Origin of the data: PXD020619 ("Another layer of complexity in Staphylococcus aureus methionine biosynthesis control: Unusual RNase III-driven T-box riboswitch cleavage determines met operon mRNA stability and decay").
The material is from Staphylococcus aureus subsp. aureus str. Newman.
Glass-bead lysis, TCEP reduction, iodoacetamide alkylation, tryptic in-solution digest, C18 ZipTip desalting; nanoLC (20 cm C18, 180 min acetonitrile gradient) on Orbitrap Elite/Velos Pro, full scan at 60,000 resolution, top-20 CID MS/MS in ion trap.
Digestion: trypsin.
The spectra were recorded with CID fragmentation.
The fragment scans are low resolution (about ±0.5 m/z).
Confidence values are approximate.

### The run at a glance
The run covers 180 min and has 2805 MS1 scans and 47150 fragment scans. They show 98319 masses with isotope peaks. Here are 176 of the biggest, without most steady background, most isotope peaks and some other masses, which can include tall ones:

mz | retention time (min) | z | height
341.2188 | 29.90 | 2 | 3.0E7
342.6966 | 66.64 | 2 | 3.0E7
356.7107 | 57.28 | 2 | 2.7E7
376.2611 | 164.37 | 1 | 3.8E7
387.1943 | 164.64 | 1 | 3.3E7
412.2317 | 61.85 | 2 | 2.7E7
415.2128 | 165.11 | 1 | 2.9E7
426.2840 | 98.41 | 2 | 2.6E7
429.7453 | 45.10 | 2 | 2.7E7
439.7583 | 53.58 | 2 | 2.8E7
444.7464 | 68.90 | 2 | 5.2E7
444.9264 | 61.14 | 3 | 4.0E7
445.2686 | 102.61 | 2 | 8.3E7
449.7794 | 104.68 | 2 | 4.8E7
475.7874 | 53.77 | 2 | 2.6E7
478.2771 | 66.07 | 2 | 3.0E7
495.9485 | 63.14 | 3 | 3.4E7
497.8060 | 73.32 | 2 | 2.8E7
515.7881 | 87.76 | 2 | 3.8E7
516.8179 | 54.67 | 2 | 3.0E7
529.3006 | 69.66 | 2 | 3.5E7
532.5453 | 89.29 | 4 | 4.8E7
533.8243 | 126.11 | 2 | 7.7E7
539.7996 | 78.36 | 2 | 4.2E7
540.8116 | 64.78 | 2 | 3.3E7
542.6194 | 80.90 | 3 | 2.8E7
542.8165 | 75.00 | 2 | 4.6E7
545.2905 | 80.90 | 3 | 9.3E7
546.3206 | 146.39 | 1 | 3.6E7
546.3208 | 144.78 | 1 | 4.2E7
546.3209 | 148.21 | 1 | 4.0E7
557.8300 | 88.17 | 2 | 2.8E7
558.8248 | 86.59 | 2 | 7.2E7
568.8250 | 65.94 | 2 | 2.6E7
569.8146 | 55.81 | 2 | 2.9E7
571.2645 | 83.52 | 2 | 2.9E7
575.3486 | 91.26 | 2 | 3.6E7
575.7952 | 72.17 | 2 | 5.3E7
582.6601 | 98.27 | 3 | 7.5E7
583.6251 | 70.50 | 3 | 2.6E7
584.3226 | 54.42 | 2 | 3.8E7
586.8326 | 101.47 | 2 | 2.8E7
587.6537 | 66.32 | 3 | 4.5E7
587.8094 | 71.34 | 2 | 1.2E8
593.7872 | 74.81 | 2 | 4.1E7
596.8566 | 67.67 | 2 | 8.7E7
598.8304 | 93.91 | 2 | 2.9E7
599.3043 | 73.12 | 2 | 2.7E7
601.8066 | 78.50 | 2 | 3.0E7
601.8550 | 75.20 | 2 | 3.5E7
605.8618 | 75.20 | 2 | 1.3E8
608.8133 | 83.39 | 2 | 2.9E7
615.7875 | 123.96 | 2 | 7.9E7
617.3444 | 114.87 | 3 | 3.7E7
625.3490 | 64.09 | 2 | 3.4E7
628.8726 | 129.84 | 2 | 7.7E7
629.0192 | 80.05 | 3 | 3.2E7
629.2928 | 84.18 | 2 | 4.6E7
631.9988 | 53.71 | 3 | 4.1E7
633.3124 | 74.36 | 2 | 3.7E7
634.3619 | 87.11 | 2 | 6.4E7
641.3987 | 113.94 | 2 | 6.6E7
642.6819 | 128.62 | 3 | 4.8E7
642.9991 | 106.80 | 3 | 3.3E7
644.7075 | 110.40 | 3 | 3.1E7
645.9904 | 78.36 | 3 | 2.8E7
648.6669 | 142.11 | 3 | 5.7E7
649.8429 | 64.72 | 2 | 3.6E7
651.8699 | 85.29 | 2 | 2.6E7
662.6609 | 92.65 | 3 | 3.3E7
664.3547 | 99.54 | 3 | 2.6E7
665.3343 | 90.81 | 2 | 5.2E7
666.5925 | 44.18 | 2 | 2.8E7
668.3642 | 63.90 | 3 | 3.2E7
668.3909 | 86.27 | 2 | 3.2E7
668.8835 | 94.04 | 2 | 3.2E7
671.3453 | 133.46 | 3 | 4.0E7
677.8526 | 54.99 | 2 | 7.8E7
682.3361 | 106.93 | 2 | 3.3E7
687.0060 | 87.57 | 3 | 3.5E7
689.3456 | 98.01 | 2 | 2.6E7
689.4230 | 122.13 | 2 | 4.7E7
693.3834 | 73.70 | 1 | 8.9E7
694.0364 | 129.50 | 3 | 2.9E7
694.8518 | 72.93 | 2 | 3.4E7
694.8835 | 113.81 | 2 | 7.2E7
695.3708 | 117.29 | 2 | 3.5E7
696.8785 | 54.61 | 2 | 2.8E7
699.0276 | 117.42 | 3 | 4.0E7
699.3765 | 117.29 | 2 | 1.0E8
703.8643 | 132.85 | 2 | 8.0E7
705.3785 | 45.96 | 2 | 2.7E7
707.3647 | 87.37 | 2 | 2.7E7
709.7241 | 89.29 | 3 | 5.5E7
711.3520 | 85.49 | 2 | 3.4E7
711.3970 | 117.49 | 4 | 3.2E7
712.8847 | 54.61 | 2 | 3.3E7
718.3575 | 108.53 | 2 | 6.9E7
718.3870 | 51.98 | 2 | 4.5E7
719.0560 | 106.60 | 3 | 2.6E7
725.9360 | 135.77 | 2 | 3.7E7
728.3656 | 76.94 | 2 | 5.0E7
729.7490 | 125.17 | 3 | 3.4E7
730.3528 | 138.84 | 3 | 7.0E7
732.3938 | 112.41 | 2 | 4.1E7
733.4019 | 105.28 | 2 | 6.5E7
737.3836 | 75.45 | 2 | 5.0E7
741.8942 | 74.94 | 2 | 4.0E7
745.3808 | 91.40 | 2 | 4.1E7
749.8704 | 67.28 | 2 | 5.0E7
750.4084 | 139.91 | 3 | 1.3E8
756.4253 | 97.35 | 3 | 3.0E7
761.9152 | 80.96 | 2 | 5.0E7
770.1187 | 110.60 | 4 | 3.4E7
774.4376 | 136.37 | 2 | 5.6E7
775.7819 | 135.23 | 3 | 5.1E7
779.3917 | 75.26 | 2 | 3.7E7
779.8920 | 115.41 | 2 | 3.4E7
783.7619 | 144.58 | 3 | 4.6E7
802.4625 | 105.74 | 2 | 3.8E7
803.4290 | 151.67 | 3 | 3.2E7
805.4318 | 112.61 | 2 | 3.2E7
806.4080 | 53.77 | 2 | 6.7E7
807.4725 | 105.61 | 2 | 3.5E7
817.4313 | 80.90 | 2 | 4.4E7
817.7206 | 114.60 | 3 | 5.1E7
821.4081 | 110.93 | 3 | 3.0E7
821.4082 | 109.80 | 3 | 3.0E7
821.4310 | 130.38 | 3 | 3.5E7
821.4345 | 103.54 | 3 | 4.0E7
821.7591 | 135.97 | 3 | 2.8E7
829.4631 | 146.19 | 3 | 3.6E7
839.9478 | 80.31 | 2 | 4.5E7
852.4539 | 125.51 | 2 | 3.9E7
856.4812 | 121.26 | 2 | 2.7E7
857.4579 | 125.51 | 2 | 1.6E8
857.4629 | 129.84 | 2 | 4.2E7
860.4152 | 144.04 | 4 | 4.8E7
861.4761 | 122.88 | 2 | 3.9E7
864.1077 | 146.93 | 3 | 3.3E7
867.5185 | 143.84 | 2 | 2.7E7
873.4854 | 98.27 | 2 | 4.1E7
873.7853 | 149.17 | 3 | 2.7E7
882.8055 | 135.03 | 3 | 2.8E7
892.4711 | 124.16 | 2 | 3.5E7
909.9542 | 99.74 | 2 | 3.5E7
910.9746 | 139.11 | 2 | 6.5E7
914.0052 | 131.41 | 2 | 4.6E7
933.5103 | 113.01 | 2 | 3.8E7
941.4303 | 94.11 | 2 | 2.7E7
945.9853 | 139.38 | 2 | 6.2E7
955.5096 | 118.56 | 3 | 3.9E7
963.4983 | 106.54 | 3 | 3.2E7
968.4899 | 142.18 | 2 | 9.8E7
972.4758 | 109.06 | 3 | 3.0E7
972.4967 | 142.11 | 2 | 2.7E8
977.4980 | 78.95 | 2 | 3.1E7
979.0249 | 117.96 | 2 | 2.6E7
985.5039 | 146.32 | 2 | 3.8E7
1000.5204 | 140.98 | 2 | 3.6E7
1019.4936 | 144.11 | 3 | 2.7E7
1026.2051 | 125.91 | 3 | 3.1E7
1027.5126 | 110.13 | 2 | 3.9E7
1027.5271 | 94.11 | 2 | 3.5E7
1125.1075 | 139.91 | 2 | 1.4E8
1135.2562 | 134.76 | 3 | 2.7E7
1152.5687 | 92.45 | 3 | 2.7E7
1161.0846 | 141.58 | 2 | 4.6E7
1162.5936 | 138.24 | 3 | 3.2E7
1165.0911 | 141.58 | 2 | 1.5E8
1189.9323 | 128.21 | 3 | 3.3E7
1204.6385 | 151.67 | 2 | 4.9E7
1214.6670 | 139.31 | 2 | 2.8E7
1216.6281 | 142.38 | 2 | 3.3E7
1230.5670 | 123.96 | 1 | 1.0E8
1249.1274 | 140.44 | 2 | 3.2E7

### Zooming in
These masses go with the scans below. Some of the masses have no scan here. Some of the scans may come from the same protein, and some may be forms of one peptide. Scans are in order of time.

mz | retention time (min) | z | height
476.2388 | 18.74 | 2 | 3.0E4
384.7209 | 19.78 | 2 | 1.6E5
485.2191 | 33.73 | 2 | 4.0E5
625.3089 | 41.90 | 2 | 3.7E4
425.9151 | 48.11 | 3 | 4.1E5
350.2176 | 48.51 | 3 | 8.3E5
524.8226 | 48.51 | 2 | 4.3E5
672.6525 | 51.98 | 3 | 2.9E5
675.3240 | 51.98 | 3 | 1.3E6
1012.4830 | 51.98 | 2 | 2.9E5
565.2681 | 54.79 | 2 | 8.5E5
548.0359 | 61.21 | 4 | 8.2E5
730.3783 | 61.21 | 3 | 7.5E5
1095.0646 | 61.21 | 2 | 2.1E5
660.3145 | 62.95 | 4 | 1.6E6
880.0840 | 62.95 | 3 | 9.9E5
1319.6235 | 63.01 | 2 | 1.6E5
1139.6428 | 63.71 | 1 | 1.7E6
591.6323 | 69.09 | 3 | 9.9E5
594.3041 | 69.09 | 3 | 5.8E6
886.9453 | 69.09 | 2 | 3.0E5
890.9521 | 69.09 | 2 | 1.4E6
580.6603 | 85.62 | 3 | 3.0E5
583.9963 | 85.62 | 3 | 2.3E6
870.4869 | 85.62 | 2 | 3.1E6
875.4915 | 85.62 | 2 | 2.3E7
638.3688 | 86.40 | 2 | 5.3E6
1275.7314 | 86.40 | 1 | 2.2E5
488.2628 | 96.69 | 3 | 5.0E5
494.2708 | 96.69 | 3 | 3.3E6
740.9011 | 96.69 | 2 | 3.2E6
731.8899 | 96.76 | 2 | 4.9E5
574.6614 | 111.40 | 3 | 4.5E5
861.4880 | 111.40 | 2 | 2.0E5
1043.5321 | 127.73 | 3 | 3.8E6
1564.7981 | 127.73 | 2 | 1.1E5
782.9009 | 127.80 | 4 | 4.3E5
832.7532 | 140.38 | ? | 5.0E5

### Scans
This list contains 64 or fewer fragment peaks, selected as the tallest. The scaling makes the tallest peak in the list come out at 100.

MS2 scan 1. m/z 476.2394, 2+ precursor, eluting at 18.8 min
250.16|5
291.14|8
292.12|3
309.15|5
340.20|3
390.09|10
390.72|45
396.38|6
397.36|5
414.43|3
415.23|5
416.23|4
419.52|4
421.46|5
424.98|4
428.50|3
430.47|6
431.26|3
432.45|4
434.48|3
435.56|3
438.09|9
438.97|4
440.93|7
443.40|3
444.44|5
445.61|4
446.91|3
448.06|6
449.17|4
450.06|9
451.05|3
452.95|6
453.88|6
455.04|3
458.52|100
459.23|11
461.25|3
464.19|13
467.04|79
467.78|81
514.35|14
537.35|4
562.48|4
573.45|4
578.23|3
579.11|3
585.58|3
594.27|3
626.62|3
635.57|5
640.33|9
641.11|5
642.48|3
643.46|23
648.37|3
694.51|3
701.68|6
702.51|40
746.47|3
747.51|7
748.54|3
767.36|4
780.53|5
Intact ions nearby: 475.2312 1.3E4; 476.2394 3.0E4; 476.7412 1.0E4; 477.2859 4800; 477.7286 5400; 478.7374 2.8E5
Candidate: GNHEVMVR[Label:13C(6)15N(4)]
Est. probability: 0.99
Lower-ranked matches: n/a
From: Aconitate hydratase A (acnA, P63433)
Annotated peaks: 415.23 y3 | 514.35 y4 | 643.46 y5 | 390.72 y6^2 | 309.15 b3 | 438.09 b4 | 537.35 b5 | 767.36 b7 | 291.14 b3-18 | 640.33 a6 | 467.04 parent-18^2 | 438.97 b4 isotope

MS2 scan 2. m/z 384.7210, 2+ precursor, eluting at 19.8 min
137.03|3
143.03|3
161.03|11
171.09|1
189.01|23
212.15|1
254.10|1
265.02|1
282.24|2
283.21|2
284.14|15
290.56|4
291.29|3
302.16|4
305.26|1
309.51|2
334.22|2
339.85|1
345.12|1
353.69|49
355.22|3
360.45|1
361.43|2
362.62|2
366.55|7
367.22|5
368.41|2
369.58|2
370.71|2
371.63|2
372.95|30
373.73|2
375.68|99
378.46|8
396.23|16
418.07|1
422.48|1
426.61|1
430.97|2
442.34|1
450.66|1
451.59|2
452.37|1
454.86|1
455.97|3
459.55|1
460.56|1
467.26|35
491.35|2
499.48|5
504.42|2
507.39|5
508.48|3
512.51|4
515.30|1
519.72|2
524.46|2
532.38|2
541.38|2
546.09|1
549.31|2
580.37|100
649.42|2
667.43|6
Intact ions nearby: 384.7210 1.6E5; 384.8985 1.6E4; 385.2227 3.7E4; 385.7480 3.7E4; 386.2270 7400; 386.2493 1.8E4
Candidate: TSLAPGSK[Label:13C(6)15N(2)]
Est. probability: 0.98
Lower-ranked matches: n/a
From: Aconitate hydratase A (acnA, P63433)
Annotated peaks: 396.23 y4 | 467.26 y5 | 580.37 y6 | 667.43 y7 | 334.22 y7^2 | 189.01 b2 | 302.16 b3 | 137.03 y1-18 | 284.14 b3-18 | 355.22 b4-18 | 161.03 a2 | 375.68 parent-18^2

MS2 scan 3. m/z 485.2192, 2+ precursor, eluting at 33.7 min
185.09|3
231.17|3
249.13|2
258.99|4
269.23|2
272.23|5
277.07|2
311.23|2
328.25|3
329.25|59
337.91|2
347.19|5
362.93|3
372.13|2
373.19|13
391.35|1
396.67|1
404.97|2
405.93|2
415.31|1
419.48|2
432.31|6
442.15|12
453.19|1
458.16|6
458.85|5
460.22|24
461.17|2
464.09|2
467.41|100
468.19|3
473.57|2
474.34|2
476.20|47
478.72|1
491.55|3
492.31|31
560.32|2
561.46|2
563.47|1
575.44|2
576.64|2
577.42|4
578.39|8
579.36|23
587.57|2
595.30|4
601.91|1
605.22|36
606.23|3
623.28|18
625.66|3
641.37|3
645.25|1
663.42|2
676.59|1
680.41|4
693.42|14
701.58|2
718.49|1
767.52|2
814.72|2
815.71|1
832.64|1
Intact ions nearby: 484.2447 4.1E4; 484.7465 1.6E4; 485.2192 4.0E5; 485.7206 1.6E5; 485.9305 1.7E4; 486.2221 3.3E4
Candidate: EFNSYGSR[Label:13C(6)15N(4)]
Est. probability: 0.99
Lower-ranked matches: n/a
From: Aconitate hydratase A (acnA, P63433)
Annotated peaks: 185.09 y1 | 272.23 y2 | 329.25 y3 | 492.31 y4 | 579.36 y5 | 693.42 y6 | 347.19 y6^2 | 641.37 b5 | 561.46 y5-18 | 373.19 b3-18 | 460.22 b4-18 | 623.28 b5-18 | 680.41 b6-18 | 249.13 a2 | 476.20 parent-18^2

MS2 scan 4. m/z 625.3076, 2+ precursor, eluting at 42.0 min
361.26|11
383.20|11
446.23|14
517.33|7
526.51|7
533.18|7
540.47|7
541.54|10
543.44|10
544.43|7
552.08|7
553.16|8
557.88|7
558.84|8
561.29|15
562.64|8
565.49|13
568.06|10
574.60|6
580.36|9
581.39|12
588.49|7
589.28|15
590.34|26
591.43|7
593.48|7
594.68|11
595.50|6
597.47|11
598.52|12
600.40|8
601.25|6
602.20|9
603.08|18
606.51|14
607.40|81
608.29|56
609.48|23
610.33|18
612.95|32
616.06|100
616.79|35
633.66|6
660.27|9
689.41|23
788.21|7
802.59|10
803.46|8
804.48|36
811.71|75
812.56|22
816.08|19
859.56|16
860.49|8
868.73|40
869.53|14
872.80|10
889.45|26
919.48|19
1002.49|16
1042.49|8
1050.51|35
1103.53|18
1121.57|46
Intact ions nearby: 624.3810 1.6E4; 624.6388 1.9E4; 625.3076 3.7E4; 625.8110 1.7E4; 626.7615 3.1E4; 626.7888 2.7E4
Candidate: KAMDDVGGDITK
Est. probability: 0.99
Lower-ranked matches: n/a
From: Aconitate hydratase A (acnA, P63433)
Annotated peaks: 361.26 y3 | 590.34 y6 | 689.41 y7 | 804.48 y8 | 919.48 y9 | 1050.51 y10 | 1121.57 y11 | 446.23 b4 | 561.29 b5 | 660.27 b6 | 889.45 b9 | 1002.49 b10 | 1103.53 b11 | 533.18 a5 | 616.06 parent-18^2 | 591.43 y6 isotope

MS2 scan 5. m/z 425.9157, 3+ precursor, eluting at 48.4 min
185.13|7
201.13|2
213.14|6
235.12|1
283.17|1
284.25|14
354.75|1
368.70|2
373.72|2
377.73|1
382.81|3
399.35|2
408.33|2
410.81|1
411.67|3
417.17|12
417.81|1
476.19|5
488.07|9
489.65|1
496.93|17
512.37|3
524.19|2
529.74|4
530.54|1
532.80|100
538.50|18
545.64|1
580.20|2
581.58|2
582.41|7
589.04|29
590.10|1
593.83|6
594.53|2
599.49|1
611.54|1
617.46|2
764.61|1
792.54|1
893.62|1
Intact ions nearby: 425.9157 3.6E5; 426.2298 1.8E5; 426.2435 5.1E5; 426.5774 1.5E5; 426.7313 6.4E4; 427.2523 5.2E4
Candidate: none found

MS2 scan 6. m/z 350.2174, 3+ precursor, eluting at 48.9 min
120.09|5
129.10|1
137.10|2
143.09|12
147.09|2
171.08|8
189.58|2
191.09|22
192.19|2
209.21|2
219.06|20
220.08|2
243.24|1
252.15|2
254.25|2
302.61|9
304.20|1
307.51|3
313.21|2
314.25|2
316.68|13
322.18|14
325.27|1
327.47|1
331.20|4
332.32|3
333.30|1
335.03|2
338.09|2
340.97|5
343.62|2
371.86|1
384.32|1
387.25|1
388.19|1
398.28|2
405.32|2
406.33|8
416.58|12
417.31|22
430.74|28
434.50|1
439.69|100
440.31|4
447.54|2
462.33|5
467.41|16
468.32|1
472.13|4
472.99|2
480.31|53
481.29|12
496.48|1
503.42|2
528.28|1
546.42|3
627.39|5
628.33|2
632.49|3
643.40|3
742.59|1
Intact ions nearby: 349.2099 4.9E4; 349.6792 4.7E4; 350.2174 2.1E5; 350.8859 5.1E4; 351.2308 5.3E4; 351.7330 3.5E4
Candidate: GLK[Label:13C(6)15N(2)]VPEYVK[Label:13C(6)15N(2)]
Est. probability: 0.99
Lower-ranked matches: n/a
From: Aconitate hydratase A (acnA, P63433)
Annotated peaks: 254.25 y2 | 417.31 y3 | 209.21 y3^2 | 546.42 y4 | 643.40 y5 | 322.18 y5^2 | 439.69 y7^2 | 171.08 b2 | 406.33 b4 | 503.42 b5 | 632.49 b6 | 316.68 b6^2 | 398.28 b7^2 | 430.74 y7-18^2 | 143.09 a2

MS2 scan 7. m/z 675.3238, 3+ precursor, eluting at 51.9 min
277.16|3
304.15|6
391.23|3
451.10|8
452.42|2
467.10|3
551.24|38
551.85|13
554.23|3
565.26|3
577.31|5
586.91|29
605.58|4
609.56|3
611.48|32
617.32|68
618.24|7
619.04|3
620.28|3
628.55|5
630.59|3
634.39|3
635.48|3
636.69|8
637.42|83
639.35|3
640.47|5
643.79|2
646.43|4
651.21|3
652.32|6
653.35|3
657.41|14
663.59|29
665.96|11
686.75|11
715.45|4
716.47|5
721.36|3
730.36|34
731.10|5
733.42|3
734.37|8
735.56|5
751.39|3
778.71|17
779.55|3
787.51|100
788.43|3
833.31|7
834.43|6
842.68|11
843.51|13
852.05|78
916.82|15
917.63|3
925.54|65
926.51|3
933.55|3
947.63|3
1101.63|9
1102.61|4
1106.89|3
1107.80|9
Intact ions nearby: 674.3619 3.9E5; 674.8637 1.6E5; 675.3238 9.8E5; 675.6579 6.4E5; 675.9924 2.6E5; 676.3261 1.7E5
Candidate: SSFENSVTAPAGNQGHGLDK[Label:13C(6)15N(2)]
Est. probability: 0.99
Lower-ranked matches: n/a
From: Aconitate hydratase A (acnA, P63433)
Annotated peaks: 577.31 y5 | 634.39 y6 | 933.55 y9 | 1101.63 y11 | 551.24 y11^2 | 586.91 y12^2 | 637.42 y13^2 | 730.36 y15^2 | 787.51 y16^2 | 852.05 y17^2 | 925.54 y18^2 | 451.10 b4 | 565.26 b5 | 652.32 b6 | 751.39 b7 | 304.15 b3-18 | 617.32 y18^3 or y6-17 | 686.75 y14^2 or b14-18^2 | 778.71 y16-18^2 or y16-17^2 | 916.82 y18-18^2 or y18-17^2 | 653.35 b6 isotope | 1102.61 y11 isotope

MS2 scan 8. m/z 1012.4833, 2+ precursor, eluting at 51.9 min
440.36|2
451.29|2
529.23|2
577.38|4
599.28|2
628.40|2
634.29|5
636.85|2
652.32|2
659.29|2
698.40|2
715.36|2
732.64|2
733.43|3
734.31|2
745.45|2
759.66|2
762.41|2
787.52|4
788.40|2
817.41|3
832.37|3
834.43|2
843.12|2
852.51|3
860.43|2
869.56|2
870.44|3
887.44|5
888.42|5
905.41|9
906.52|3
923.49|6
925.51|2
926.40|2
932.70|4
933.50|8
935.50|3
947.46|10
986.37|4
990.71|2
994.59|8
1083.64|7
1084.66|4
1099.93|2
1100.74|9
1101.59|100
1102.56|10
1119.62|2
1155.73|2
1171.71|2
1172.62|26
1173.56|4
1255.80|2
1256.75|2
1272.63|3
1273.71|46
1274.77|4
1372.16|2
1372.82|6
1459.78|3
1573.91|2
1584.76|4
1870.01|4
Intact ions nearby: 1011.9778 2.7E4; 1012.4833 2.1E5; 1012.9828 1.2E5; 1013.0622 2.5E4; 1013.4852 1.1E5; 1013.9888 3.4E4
The same neutral mass as scan 7, at another charge and at about the same time. Shared peaks include scan 7's b6, y5, y9, y11 and y16^2.
Candidate: SSFENSVTAPAGNQGHGLDK[Label:13C(6)15N(2)]
Est. probability: 0.99
Lower-ranked matches: n/a
From: Aconitate hydratase A (acnA, P63433)
Annotated peaks: 440.36 y4 | 577.38 y5 | 762.41 y7 | 933.50 y9 | 1101.59 y11 | 1172.62 y12 | 1273.71 y13 | 1372.82 y14 | 1459.78 y15 | 1573.91 y16 | 787.52 y16^2 | 652.32 b6 | 852.51 b8 | 923.49 b9 | 1584.76 b16 | 1870.01 b19 | 935.50 b19^2 | 745.45 y7-17 | 1083.64 y11-18 | 1255.80 y13-18 | 1256.75 y13-17 | 628.40 y13-18^2 | 634.29 b6-18 | 733.43 b7-18 | 834.43 b8-18 | 905.41 b9-18 | 1102.56 y11 isotope | 1173.56 y12 isotope | 1274.77 y13 isotope

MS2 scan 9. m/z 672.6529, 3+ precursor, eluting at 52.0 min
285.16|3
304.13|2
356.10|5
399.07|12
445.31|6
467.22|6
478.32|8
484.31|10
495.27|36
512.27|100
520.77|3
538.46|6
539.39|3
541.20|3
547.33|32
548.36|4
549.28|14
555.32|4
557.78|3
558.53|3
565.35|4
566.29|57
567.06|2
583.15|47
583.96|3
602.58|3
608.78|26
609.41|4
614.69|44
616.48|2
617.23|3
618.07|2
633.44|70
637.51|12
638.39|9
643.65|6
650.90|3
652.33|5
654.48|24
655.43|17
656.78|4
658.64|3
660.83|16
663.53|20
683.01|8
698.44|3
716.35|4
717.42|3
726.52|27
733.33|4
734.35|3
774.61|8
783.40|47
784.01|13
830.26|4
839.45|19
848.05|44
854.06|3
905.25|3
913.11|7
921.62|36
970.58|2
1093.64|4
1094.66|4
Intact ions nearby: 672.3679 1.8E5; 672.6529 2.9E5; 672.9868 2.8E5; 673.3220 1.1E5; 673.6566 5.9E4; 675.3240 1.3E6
Relative to scan 7, this peptide measures about 8.01 Da lighter. The peaks in common include that scan's b5 and b6. Moved by the same mass, divided by the ion's charge: scan 7's y11 to 1093.64, y11^2 to 547.33, y12^2 to 583.15, y13^2 to 633.44, y15^2 to 726.52.
Candidate: SSFENSVTAPAGNQGHGLDK
Est. probability: 0.90
Lower-ranked matches: n/a
From: Aconitate hydratase A (acnA, P63433)
Annotated peaks: 1093.64 y11 | 547.33 y11^2 | 583.15 y12^2 | 633.44 y13^2 | 683.01 y14^2 | 726.52 y15^2 | 783.40 y16^2 | 848.05 y17^2 | 921.62 y18^2 | 614.69 y18^3 | 565.35 b5 | 652.33 b6 | 774.61 y16-18^2 | 608.78 y18-18^3 | 304.13 b3-18 | 733.33 b7-18 | 1094.66 y11 isotope

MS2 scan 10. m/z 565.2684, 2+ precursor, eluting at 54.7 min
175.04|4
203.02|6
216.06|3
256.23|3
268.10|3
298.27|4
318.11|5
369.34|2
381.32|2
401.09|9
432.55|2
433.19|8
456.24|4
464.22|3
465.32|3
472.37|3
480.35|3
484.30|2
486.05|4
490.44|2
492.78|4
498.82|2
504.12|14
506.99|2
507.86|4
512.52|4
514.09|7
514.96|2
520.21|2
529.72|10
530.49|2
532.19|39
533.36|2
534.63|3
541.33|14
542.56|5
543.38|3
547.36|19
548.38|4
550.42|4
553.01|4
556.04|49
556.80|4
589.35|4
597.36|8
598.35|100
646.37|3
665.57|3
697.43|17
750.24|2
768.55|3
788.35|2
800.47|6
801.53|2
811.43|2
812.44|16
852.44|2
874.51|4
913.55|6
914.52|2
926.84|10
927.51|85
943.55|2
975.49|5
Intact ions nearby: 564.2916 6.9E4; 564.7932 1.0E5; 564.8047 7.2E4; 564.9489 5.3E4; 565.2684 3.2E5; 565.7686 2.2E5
Candidate: AMDDVGGDITK[Label:13C(6)15N(2)]
Est. probability: 0.99
Lower-ranked matches: n/a
From: Aconitate hydratase A (acnA, P63433)
Annotated peaks: 256.23 y2 | 369.34 y3 | 484.30 y4 | 541.33 y5 | 598.35 y6 | 697.43 y7 | 812.44 y8 | 927.51 y9 | 529.72 y10^2 | 203.02 b2 | 318.11 b3 | 433.19 b4 | 532.19 b5 | 589.35 b6 | 646.37 b7 | 874.51 b9 | 975.49 b10 | 175.04 a2 | 556.04 parent-18^2 | 533.36 b5 isotope

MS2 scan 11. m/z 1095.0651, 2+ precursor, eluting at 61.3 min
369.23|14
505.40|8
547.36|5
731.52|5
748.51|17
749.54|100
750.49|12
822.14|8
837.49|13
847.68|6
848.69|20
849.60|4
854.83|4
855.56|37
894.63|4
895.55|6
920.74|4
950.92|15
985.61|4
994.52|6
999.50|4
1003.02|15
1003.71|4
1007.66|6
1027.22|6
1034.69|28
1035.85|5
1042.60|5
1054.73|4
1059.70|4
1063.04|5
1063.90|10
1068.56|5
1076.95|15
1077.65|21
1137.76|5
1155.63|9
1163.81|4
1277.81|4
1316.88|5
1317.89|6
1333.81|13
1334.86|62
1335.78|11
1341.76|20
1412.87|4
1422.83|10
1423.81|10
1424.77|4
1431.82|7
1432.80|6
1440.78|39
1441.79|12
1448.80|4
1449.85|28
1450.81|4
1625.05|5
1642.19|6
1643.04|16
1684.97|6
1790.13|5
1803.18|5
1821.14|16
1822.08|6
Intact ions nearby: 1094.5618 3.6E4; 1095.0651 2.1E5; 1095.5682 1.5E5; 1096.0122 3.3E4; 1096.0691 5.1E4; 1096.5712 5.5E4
Candidate: ALSQFGK[Label:13C(6)15N(2)]DGNEGEVPFK[Label:13C(6)15N(2)]PSR[Label:13C(6)15N(4)]
Est. probability: 0.99
Lower-ranked matches: n/a
From: Aconitate hydratase A (acnA, P63433)
Annotated peaks: 369.23 y3 | 505.40 y4 | 749.54 y6 | 848.69 y7 | 1034.69 y9 | 1163.81 y10 | 1277.81 y11 | 1334.86 y12 | 1449.85 y13 | 1643.04 y15 | 822.14 y15^2 | 1790.13 y16 | 1059.70 y19^2 | 547.36 b5 | 855.56 b8 | 1155.63 b11 | 1341.76 b13 | 1440.78 b14 | 1684.97 b16 | 1821.14 b17 | 731.52 y6-18 | 1316.88 y12-18 | 1317.89 y12-17 | 1431.82 y13-18 | 1625.05 y15-18 | 837.49 b8-18 | 894.63 b9-18 | 1137.76 b11-18 | 1422.83 b14-18 | 1423.81 b14-17 | 1412.87 a14 | 1003.02 y18^2 or b19^2 | 750.49 y6 isotope | 849.60 y7 isotope | 1035.85 y9 isotope | 1335.78 y12 isotope | 1424.77 b14-17 isotope | 1441.79 b14 isotope | 1450.81 y13 isotope | 1822.08 b17 isotope

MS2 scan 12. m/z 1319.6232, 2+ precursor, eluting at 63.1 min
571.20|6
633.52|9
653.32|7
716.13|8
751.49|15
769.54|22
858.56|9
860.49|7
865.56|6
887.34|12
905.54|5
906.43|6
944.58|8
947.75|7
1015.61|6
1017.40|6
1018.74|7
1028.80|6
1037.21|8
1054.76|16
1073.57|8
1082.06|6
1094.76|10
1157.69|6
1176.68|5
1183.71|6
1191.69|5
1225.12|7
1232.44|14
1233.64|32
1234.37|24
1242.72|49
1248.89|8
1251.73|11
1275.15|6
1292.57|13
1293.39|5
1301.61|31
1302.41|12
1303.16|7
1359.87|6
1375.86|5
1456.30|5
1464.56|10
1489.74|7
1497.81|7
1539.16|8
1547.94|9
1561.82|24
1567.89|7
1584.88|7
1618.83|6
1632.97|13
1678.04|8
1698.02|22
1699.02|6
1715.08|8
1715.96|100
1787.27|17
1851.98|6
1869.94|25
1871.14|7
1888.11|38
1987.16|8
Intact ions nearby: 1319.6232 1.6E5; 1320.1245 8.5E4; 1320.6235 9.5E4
Relative to scan 8, the neutral mass is about 614.28 Da heavier. Recurring here: scan 8's b16 and b19. Shifted by that mass, divided by the ion's charge: scan 8's b19^2 to 1242.72 (b24^2 here), y4 to 1054.76 (y9 here), y5 to 1191.69 (y10 here), y9 to 1547.94 (y14 here), y11 to 1715.96 (y16 here).
Candidate: SSFENSVTAPAGNQGHGLDK[Label:13C(6)15N(2)]SEFDK[Label:13C(6)15N(2)]
Est. probability: 0.99
Lower-ranked matches: n/a
From: Aconitate hydratase A (acnA, P63433)
Annotated peaks: 633.52 y5 | 769.54 y6 | 1054.76 y9 | 1191.69 y10 | 1248.89 y11 | 1547.94 y14 | 1618.83 y15 | 1715.96 y16 | 858.56 y16^2 | 1888.11 y18 | 944.58 y18^2 | 1987.16 y19 | 1094.76 y21^2 | 751.49 b7 | 1584.88 b16 | 1869.94 b19 | 1242.72 b24^2 | 1359.87 y12-17 | 1698.02 y16-18 | 1028.80 y20-18^2 | 905.54 b9-18 | 906.43 b9-17 | 1073.57 b11-18 | 1567.89 b16-17 | 1851.98 b19-18

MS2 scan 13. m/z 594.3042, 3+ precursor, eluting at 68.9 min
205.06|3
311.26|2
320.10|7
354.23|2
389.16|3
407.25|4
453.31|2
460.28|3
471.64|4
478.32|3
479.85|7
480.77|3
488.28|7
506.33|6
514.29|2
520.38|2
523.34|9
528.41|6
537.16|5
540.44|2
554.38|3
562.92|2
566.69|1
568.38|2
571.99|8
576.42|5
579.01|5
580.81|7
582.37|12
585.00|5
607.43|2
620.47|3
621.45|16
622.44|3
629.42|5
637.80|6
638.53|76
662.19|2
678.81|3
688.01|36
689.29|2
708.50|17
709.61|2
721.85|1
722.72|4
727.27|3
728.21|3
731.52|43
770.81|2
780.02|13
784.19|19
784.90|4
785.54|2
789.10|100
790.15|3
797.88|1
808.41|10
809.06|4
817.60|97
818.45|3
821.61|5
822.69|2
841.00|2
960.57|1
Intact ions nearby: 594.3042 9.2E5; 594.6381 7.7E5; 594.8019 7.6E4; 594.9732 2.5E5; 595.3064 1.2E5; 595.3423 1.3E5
Candidate: FGDSVTTDHISPAGAIGK[Label:13C(6)15N(2)]
Est. probability: 0.99
Lower-ranked matches: n/a
From: Aconitate hydratase A (acnA, P63433)
Annotated peaks: 453.31 y5 | 621.45 y7 | 311.26 y7^2 | 708.50 y8 | 821.61 y9 | 479.85 y10^2 | 638.53 y13^2 | 688.01 y14^2 | 731.52 y15^2 | 789.10 y16^2 | 817.60 y17^2 | 407.25 b4 | 506.33 b5 | 960.57 b9 | 580.81 b11^2 | 780.02 y16-18^2 | 808.41 y17-18^2 | 478.32 a5 | 622.44 y7 isotope | 709.61 y8 isotope | 822.69 y9 isotope

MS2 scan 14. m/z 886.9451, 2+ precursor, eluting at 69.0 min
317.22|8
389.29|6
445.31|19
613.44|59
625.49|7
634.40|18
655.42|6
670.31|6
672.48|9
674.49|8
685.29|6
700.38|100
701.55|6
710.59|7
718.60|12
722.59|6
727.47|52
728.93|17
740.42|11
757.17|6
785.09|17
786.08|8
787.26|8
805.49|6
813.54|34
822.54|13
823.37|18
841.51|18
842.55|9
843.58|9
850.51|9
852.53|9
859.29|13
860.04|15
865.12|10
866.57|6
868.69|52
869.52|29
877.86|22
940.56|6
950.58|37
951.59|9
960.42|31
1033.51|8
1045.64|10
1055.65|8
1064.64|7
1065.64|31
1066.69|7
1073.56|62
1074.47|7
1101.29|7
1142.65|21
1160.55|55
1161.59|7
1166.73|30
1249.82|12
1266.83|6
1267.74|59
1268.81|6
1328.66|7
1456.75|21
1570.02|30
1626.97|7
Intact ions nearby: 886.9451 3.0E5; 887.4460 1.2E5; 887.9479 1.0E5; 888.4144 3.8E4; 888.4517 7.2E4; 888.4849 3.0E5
Against scan 13, the neutral mass is about 8.02 Da lighter. Recurring here: that scan's b9. Shifted by that mass, divided by the ion's charge: scan 13's y5 to 445.31, y7 to 613.44, y8 to 700.38, y9 to 813.54, y13^2 to 634.40.
Candidate: FGDSVTTDHISPAGAIGK
Est. probability: 0.99
Lower-ranked matches: n/a
From: Aconitate hydratase A (acnA, P63433)
Annotated peaks: 317.22 y3 | 445.31 y5 | 613.44 y7 | 700.38 y8 | 813.54 y9 | 950.58 y10 | 1065.64 y11 | 1166.73 y12 | 1267.74 y13 | 634.40 y13^2 | 727.47 y15^2 | 785.09 y16^2 | 823.37 b8 | 960.42 b9 | 1073.56 b10 | 1160.55 b11 | 1328.66 b13 | 1456.75 b15 | 728.93 b15^2 | 1626.97 b17 | 625.49 y13-18^2 | 718.60 y15-18^2 | 389.29 b4-18 | 805.49 b8-18 | 1055.65 b10-18 | 1142.65 b11-18 | 877.86 parent-18^2 | 701.55 y8 isotope | 951.59 y10 isotope | 1066.69 y11 isotope | 1074.47 b10 isotope | 1161.59 b11 isotope | 1268.81 y13 isotope

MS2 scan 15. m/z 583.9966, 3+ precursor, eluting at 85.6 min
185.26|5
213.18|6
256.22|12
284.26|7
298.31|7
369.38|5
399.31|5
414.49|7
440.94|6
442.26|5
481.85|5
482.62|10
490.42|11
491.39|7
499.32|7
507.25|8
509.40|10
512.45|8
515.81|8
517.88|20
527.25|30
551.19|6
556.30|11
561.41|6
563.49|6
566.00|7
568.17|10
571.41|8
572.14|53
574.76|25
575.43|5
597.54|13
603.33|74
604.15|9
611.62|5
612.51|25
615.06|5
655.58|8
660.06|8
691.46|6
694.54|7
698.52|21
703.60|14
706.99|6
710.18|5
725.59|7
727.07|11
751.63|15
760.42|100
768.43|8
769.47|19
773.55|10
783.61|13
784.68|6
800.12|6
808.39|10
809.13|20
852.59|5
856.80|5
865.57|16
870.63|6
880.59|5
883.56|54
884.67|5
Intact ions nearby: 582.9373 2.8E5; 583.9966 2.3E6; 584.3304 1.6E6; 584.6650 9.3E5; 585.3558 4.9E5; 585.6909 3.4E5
Candidate: LVNSLPQGATATDLALR[Label:13C(6)15N(4)]
Est. probability: 0.99
Lower-ranked matches: n/a
From: Aconitate hydratase A (acnA, P63433)
Annotated peaks: 298.31 y2 | 369.38 y3 | 597.54 y5 | 698.52 y6 | 769.47 y7 | 870.63 y8 | 612.51 y12^2 | 213.18 b2 | 414.49 b4 | 880.59 b9 | 440.94 b9^2 | 691.46 b14^2 | 727.07 b15^2 | 783.61 b16^2 | 660.06 y13-18^2 | 703.60 y14-18^2 | 760.42 y15-18^2 | 509.40 b5-18 | 517.88 b11-18^2 | 482.62 y4 or b10-18^2 | 527.25 b5 or b11^2

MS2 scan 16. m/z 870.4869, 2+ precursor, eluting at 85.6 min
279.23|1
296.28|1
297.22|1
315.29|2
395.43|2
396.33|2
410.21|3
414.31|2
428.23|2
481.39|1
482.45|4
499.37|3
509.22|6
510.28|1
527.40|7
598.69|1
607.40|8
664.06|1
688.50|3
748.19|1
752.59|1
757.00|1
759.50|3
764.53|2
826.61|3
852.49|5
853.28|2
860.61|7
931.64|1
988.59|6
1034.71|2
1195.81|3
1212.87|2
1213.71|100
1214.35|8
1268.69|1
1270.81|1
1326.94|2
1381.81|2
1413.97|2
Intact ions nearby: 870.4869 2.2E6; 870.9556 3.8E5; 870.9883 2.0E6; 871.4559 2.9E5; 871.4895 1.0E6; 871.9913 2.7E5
Compared with scan 15, the neutral mass is about 10.01 Da lighter. The peaks in common include scan 15's b4. Shifted by that mass: scan 15's y6 to 688.50, y7 to 759.50, y8 to 860.61.
Candidate: LVNSLPQGATATDLALR
Est. probability: 0.99
Lower-ranked matches: n/a
From: Aconitate hydratase A (acnA, P63433)
Annotated peaks: 688.50 y6 | 759.50 y7 | 860.61 y8 | 988.59 y10 | 1213.71 y12 | 764.53 y15^2 | 414.31 b4 | 527.40 b5 | 1268.69 b13 | 1381.81 b14 | 1195.81 y12-18 | 607.40 b6-17 | 499.37 a5 | 852.49 a9

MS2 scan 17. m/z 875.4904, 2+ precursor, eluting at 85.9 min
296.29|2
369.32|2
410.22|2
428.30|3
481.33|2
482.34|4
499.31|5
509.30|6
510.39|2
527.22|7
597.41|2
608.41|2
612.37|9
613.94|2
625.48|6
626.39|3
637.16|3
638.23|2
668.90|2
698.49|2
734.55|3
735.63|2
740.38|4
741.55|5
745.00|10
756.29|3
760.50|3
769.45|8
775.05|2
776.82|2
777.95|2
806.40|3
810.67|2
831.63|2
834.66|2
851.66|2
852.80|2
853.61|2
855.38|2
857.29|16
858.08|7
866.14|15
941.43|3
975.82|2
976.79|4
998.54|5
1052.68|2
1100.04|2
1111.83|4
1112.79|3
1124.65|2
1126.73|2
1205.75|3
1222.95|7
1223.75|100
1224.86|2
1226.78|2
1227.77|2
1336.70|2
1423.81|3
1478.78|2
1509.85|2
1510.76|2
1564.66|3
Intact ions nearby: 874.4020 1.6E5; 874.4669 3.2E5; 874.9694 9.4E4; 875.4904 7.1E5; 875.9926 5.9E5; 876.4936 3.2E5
Same neutral mass as scan 15, in a different charge state and at about the same time. The peaks in common include scan 15's y3, y5, y6, y7 and y12^2.
Candidate: LVNSLPQGATATDLALR[Label:13C(6)15N(4)]
Est. probability: 0.99
Lower-ranked matches: n/a
From: Aconitate hydratase A (acnA, P63433)
Annotated peaks: 369.32 y3 | 482.34 y4 | 597.41 y5 | 698.49 y6 | 769.45 y7 | 998.54 y10 | 1126.73 y11 | 1223.75 y12 | 612.37 y12^2 | 1336.70 y13 | 1423.81 y14 | 527.22 b5 | 1205.75 y12-18 | 509.30 b5-18 | 734.55 b7-18 | 499.31 a5 | 866.14 parent-18^2 | 1224.86 y12 isotope

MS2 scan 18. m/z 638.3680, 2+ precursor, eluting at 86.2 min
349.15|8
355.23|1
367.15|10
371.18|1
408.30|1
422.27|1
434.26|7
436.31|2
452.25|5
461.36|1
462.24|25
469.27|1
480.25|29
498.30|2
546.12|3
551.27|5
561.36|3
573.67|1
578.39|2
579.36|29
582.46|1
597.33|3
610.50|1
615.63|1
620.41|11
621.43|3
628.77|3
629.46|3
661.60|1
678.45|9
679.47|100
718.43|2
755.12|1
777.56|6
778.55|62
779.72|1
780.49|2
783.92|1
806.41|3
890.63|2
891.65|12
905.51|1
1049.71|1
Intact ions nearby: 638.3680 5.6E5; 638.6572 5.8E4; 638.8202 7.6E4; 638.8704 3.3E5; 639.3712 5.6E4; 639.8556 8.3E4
Candidate: EPGTIVPLNGLR[Label:13C(6)15N(4)]
Est. probability: 0.99
Lower-ranked matches: n/a
From: Aconitate hydratase A (acnA, P63433)
Annotated peaks: 355.23 y3 | 582.46 y5 | 679.47 y6 | 778.55 y7 | 891.65 y8 | 597.33 b6 | 452.25 y4-17 | 367.15 b4-18 | 480.25 b5-18 | 579.36 b6-18 | 629.46 parent-18^2 | 779.72 y7 isotope

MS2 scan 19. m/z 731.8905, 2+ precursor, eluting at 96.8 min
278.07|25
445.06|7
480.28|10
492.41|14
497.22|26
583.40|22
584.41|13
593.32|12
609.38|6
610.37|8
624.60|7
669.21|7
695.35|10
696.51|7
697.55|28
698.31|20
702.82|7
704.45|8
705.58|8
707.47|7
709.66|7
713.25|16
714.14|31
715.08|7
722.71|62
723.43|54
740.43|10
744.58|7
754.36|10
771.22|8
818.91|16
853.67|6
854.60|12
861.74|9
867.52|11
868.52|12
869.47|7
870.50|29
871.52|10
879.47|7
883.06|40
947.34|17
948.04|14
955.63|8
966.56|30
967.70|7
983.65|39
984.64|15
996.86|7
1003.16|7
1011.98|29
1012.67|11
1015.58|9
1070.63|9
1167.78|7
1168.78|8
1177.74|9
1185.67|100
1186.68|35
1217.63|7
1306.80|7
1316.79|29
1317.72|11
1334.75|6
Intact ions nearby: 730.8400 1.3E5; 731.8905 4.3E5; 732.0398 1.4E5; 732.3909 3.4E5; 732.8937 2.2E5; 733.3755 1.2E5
Candidate: RPQDLIFLSDMK
Est. probability: 0.99
Lower-ranked matches: n/a
From: Aconitate hydratase A (acnA, P63433)
Annotated peaks: 278.07 y2 | 740.43 y6 | 966.56 y8 | 1306.80 y11 | 497.22 b4 | 610.37 b5 | 870.50 b7 | 983.65 b8 | 492.41 b8^2 | 1070.63 b9 | 1185.67 b10 | 1316.79 b11 | 1167.78 b10-18 | 955.63 a8 | 480.28 y4 or b4-17 | 593.32 y5 or b5-17 | 722.71 parent-18^2 | 871.52 b7 isotope | 967.70 y8 isotope | 984.64 b8 isotope | 1186.68 b10 isotope | 1317.72 b11 isotope

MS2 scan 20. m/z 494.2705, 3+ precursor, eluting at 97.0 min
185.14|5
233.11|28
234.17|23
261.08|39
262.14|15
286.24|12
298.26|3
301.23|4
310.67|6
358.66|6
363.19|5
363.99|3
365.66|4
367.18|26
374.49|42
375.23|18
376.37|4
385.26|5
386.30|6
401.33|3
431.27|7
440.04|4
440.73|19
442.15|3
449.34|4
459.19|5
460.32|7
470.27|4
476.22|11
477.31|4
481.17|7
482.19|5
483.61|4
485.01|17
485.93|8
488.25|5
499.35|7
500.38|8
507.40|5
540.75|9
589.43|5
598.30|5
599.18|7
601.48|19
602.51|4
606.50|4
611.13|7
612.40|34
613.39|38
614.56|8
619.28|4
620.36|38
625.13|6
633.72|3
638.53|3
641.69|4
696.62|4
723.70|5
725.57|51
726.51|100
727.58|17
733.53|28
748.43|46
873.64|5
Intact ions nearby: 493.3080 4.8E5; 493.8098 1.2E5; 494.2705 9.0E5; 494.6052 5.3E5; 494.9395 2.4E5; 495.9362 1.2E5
Candidate: R[Label:13C(6)15N(4)]PQDLIFLSDMK[Label:13C(6)15N(2)]
Est. probability: 0.99
Lower-ranked matches: n/a
From: Aconitate hydratase A (acnA, P63433)
Annotated peaks: 286.24 y2 | 401.33 y3 | 488.25 y4 | 601.48 y5 | 748.43 y6 | 374.49 y6^2 | 431.27 y7^2 | 507.40 b4 | 620.36 b5 | 733.53 b6 | 367.18 b6^2 | 440.73 b7^2 | 540.75 b9^2 | 470.27 y4-18 | 602.51 y5 isotope

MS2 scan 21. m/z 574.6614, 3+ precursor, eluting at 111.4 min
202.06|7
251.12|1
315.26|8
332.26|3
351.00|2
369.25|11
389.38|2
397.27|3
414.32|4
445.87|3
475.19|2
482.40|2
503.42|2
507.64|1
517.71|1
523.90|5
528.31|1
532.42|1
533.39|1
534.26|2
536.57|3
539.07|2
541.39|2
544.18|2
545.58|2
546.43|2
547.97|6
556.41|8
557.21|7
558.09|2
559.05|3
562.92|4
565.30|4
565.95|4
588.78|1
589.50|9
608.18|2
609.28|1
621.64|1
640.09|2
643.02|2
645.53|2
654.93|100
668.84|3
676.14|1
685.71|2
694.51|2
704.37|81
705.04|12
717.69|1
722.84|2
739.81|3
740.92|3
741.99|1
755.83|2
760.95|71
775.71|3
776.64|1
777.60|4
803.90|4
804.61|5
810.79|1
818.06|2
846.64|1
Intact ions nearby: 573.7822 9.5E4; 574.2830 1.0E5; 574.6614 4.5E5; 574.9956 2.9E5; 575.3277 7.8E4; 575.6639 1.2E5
Candidate: SNLVMMGVLPLEFK[Label:13C(6)15N(2)]K[Label:13C(6)15N(2)]
Est. probability: 0.99
Lower-ranked matches: n/a
From: Aconitate hydratase A (acnA, P63433)
Annotated peaks: 777.60 y6 | 389.38 y6^2 | 445.87 y7^2 | 523.90 y9^2 | 589.50 y10^2 | 654.93 y11^2 | 704.37 y12^2 | 760.95 y13^2 | 202.06 b2 | 315.26 b3 | 414.32 b4 | 397.27 b4-17

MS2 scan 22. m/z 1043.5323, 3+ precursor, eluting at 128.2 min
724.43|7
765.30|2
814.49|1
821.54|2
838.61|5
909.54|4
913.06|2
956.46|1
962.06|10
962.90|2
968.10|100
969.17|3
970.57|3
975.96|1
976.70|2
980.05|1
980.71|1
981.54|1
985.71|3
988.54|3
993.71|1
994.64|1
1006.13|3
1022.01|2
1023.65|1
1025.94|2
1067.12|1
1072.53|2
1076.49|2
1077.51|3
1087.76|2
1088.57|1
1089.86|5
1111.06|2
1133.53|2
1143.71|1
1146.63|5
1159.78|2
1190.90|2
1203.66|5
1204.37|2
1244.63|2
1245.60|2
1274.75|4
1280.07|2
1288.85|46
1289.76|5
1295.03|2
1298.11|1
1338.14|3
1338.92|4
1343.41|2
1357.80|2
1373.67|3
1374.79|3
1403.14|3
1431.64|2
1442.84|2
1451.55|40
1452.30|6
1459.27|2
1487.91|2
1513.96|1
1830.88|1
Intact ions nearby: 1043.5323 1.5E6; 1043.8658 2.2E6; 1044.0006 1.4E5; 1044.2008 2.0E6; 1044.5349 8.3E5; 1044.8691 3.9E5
Candidate: INPEVPVDLVIDHSVQVDSYANPEALER[Label:13C(6)15N(4)]
Est. probability: 0.99
Lower-ranked matches: n/a
From: Aconitate hydratase A (acnA, P63433)
Annotated peaks: 724.43 y6 | 838.61 y7 | 909.54 y8 | 1072.53 y9 | 1274.75 y11 | 1373.67 y12 | 970.57 y17^2 | 1190.90 y21^2 | 1288.85 y23^2 | 1451.55 y26^2 | 968.10 y26^3 | 985.71 b18^2

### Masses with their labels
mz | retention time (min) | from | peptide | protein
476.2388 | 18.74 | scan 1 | GNHEVMVR[Label:13C(6)15N(4)] | acnA
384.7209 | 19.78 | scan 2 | TSLAPGSK[Label:13C(6)15N(2)] | acnA
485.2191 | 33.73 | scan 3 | EFNSYGSR[Label:13C(6)15N(4)] | acnA
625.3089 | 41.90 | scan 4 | KAMDDVGGDITK | acnA
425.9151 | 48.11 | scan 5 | unassigned | -
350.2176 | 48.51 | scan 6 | GLK[Label:13C(6)15N(2)]VPEYVK[Label:13C(6)15N(2)] | acnA
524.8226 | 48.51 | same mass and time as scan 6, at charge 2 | GLK[Label:13C(6)15N(2)]VPEYVK[Label:13C(6)15N(2)] | acnA
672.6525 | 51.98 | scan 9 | SSFENSVTAPAGNQGHGLDK | acnA
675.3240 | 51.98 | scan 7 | SSFENSVTAPAGNQGHGLDK[Label:13C(6)15N(2)] | acnA
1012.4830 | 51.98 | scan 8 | SSFENSVTAPAGNQGHGLDK[Label:13C(6)15N(2)] | acnA
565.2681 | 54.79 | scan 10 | AMDDVGGDITK[Label:13C(6)15N(2)] | acnA
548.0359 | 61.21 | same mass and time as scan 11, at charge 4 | ALSQFGK[Label:13C(6)15N(2)]DGNEGEVPFK[Label:13C(6)15N(2)]PSR[Label:13C(6)15N(4)] | acnA
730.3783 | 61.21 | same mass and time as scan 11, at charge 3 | ALSQFGK[Label:13C(6)15N(2)]DGNEGEVPFK[Label:13C(6)15N(2)]PSR[Label:13C(6)15N(4)] | acnA
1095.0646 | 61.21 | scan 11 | ALSQFGK[Label:13C(6)15N(2)]DGNEGEVPFK[Label:13C(6)15N(2)]PSR[Label:13C(6)15N(4)] | acnA
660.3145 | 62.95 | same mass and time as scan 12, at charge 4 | SSFENSVTAPAGNQGHGLDK[Label:13C(6)15N(2)]SEFDK[Label:13C(6)15N(2)] | acnA
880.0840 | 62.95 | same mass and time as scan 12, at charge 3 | SSFENSVTAPAGNQGHGLDK[Label:13C(6)15N(2)]SEFDK[Label:13C(6)15N(2)] | acnA
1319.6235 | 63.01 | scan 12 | SSFENSVTAPAGNQGHGLDK[Label:13C(6)15N(2)]SEFDK[Label:13C(6)15N(2)] | acnA
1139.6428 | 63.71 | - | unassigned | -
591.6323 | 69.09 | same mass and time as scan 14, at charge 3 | FGDSVTTDHISPAGAIGK | acnA
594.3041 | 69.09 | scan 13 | FGDSVTTDHISPAGAIGK[Label:13C(6)15N(2)] | acnA
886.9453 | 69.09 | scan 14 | FGDSVTTDHISPAGAIGK | acnA
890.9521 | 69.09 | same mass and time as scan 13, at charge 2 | FGDSVTTDHISPAGAIGK[Label:13C(6)15N(2)] | acnA
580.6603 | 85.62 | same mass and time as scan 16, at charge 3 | LVNSLPQGATATDLALR | acnA
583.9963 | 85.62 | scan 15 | LVNSLPQGATATDLALR[Label:13C(6)15N(4)] | acnA
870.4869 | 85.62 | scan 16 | LVNSLPQGATATDLALR | acnA
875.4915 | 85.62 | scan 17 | LVNSLPQGATATDLALR[Label:13C(6)15N(4)] | acnA
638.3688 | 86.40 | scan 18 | EPGTIVPLNGLR[Label:13C(6)15N(4)] | acnA
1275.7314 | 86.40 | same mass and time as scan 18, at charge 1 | EPGTIVPLNGLR[Label:13C(6)15N(4)] | acnA
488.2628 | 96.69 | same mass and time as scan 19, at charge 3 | RPQDLIFLSDMK | acnA
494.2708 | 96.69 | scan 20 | R[Label:13C(6)15N(4)]PQDLIFLSDMK[Label:13C(6)15N(2)] | acnA
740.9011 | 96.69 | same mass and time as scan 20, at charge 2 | R[Label:13C(6)15N(4)]PQDLIFLSDMK[Label:13C(6)15N(2)] | acnA
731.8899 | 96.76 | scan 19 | RPQDLIFLSDMK | acnA
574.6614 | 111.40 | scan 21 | SNLVMMGVLPLEFK[Label:13C(6)15N(2)]K[Label:13C(6)15N(2)] | acnA
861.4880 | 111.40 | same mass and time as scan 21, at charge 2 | SNLVMMGVLPLEFK[Label:13C(6)15N(2)]K[Label:13C(6)15N(2)] | acnA
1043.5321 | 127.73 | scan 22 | INPEVPVDLVIDHSVQVDSYANPEALER[Label:13C(6)15N(4)] | acnA
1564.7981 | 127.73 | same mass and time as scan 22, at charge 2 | INPEVPVDLVIDHSVQVDSYANPEALER[Label:13C(6)15N(4)] | acnA
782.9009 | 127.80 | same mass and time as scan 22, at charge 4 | INPEVPVDLVIDHSVQVDSYANPEALER[Label:13C(6)15N(4)] | acnA
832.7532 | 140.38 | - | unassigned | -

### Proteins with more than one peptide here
- Scans 1, 2, 3, 4, 6, 7, 8, 9, 10, 11, 12, 13, 14, 15, 16, 17, 18, 19, 20, 21 and 22: 15 peptides of Aconitate hydratase A (acnA, P63433). These scans cover residues 66-85, 105-144, 254-270, 380-416, 466-482, 661-672, 677-694, 711-718, 720-727 and 813-827 of its 901 residues.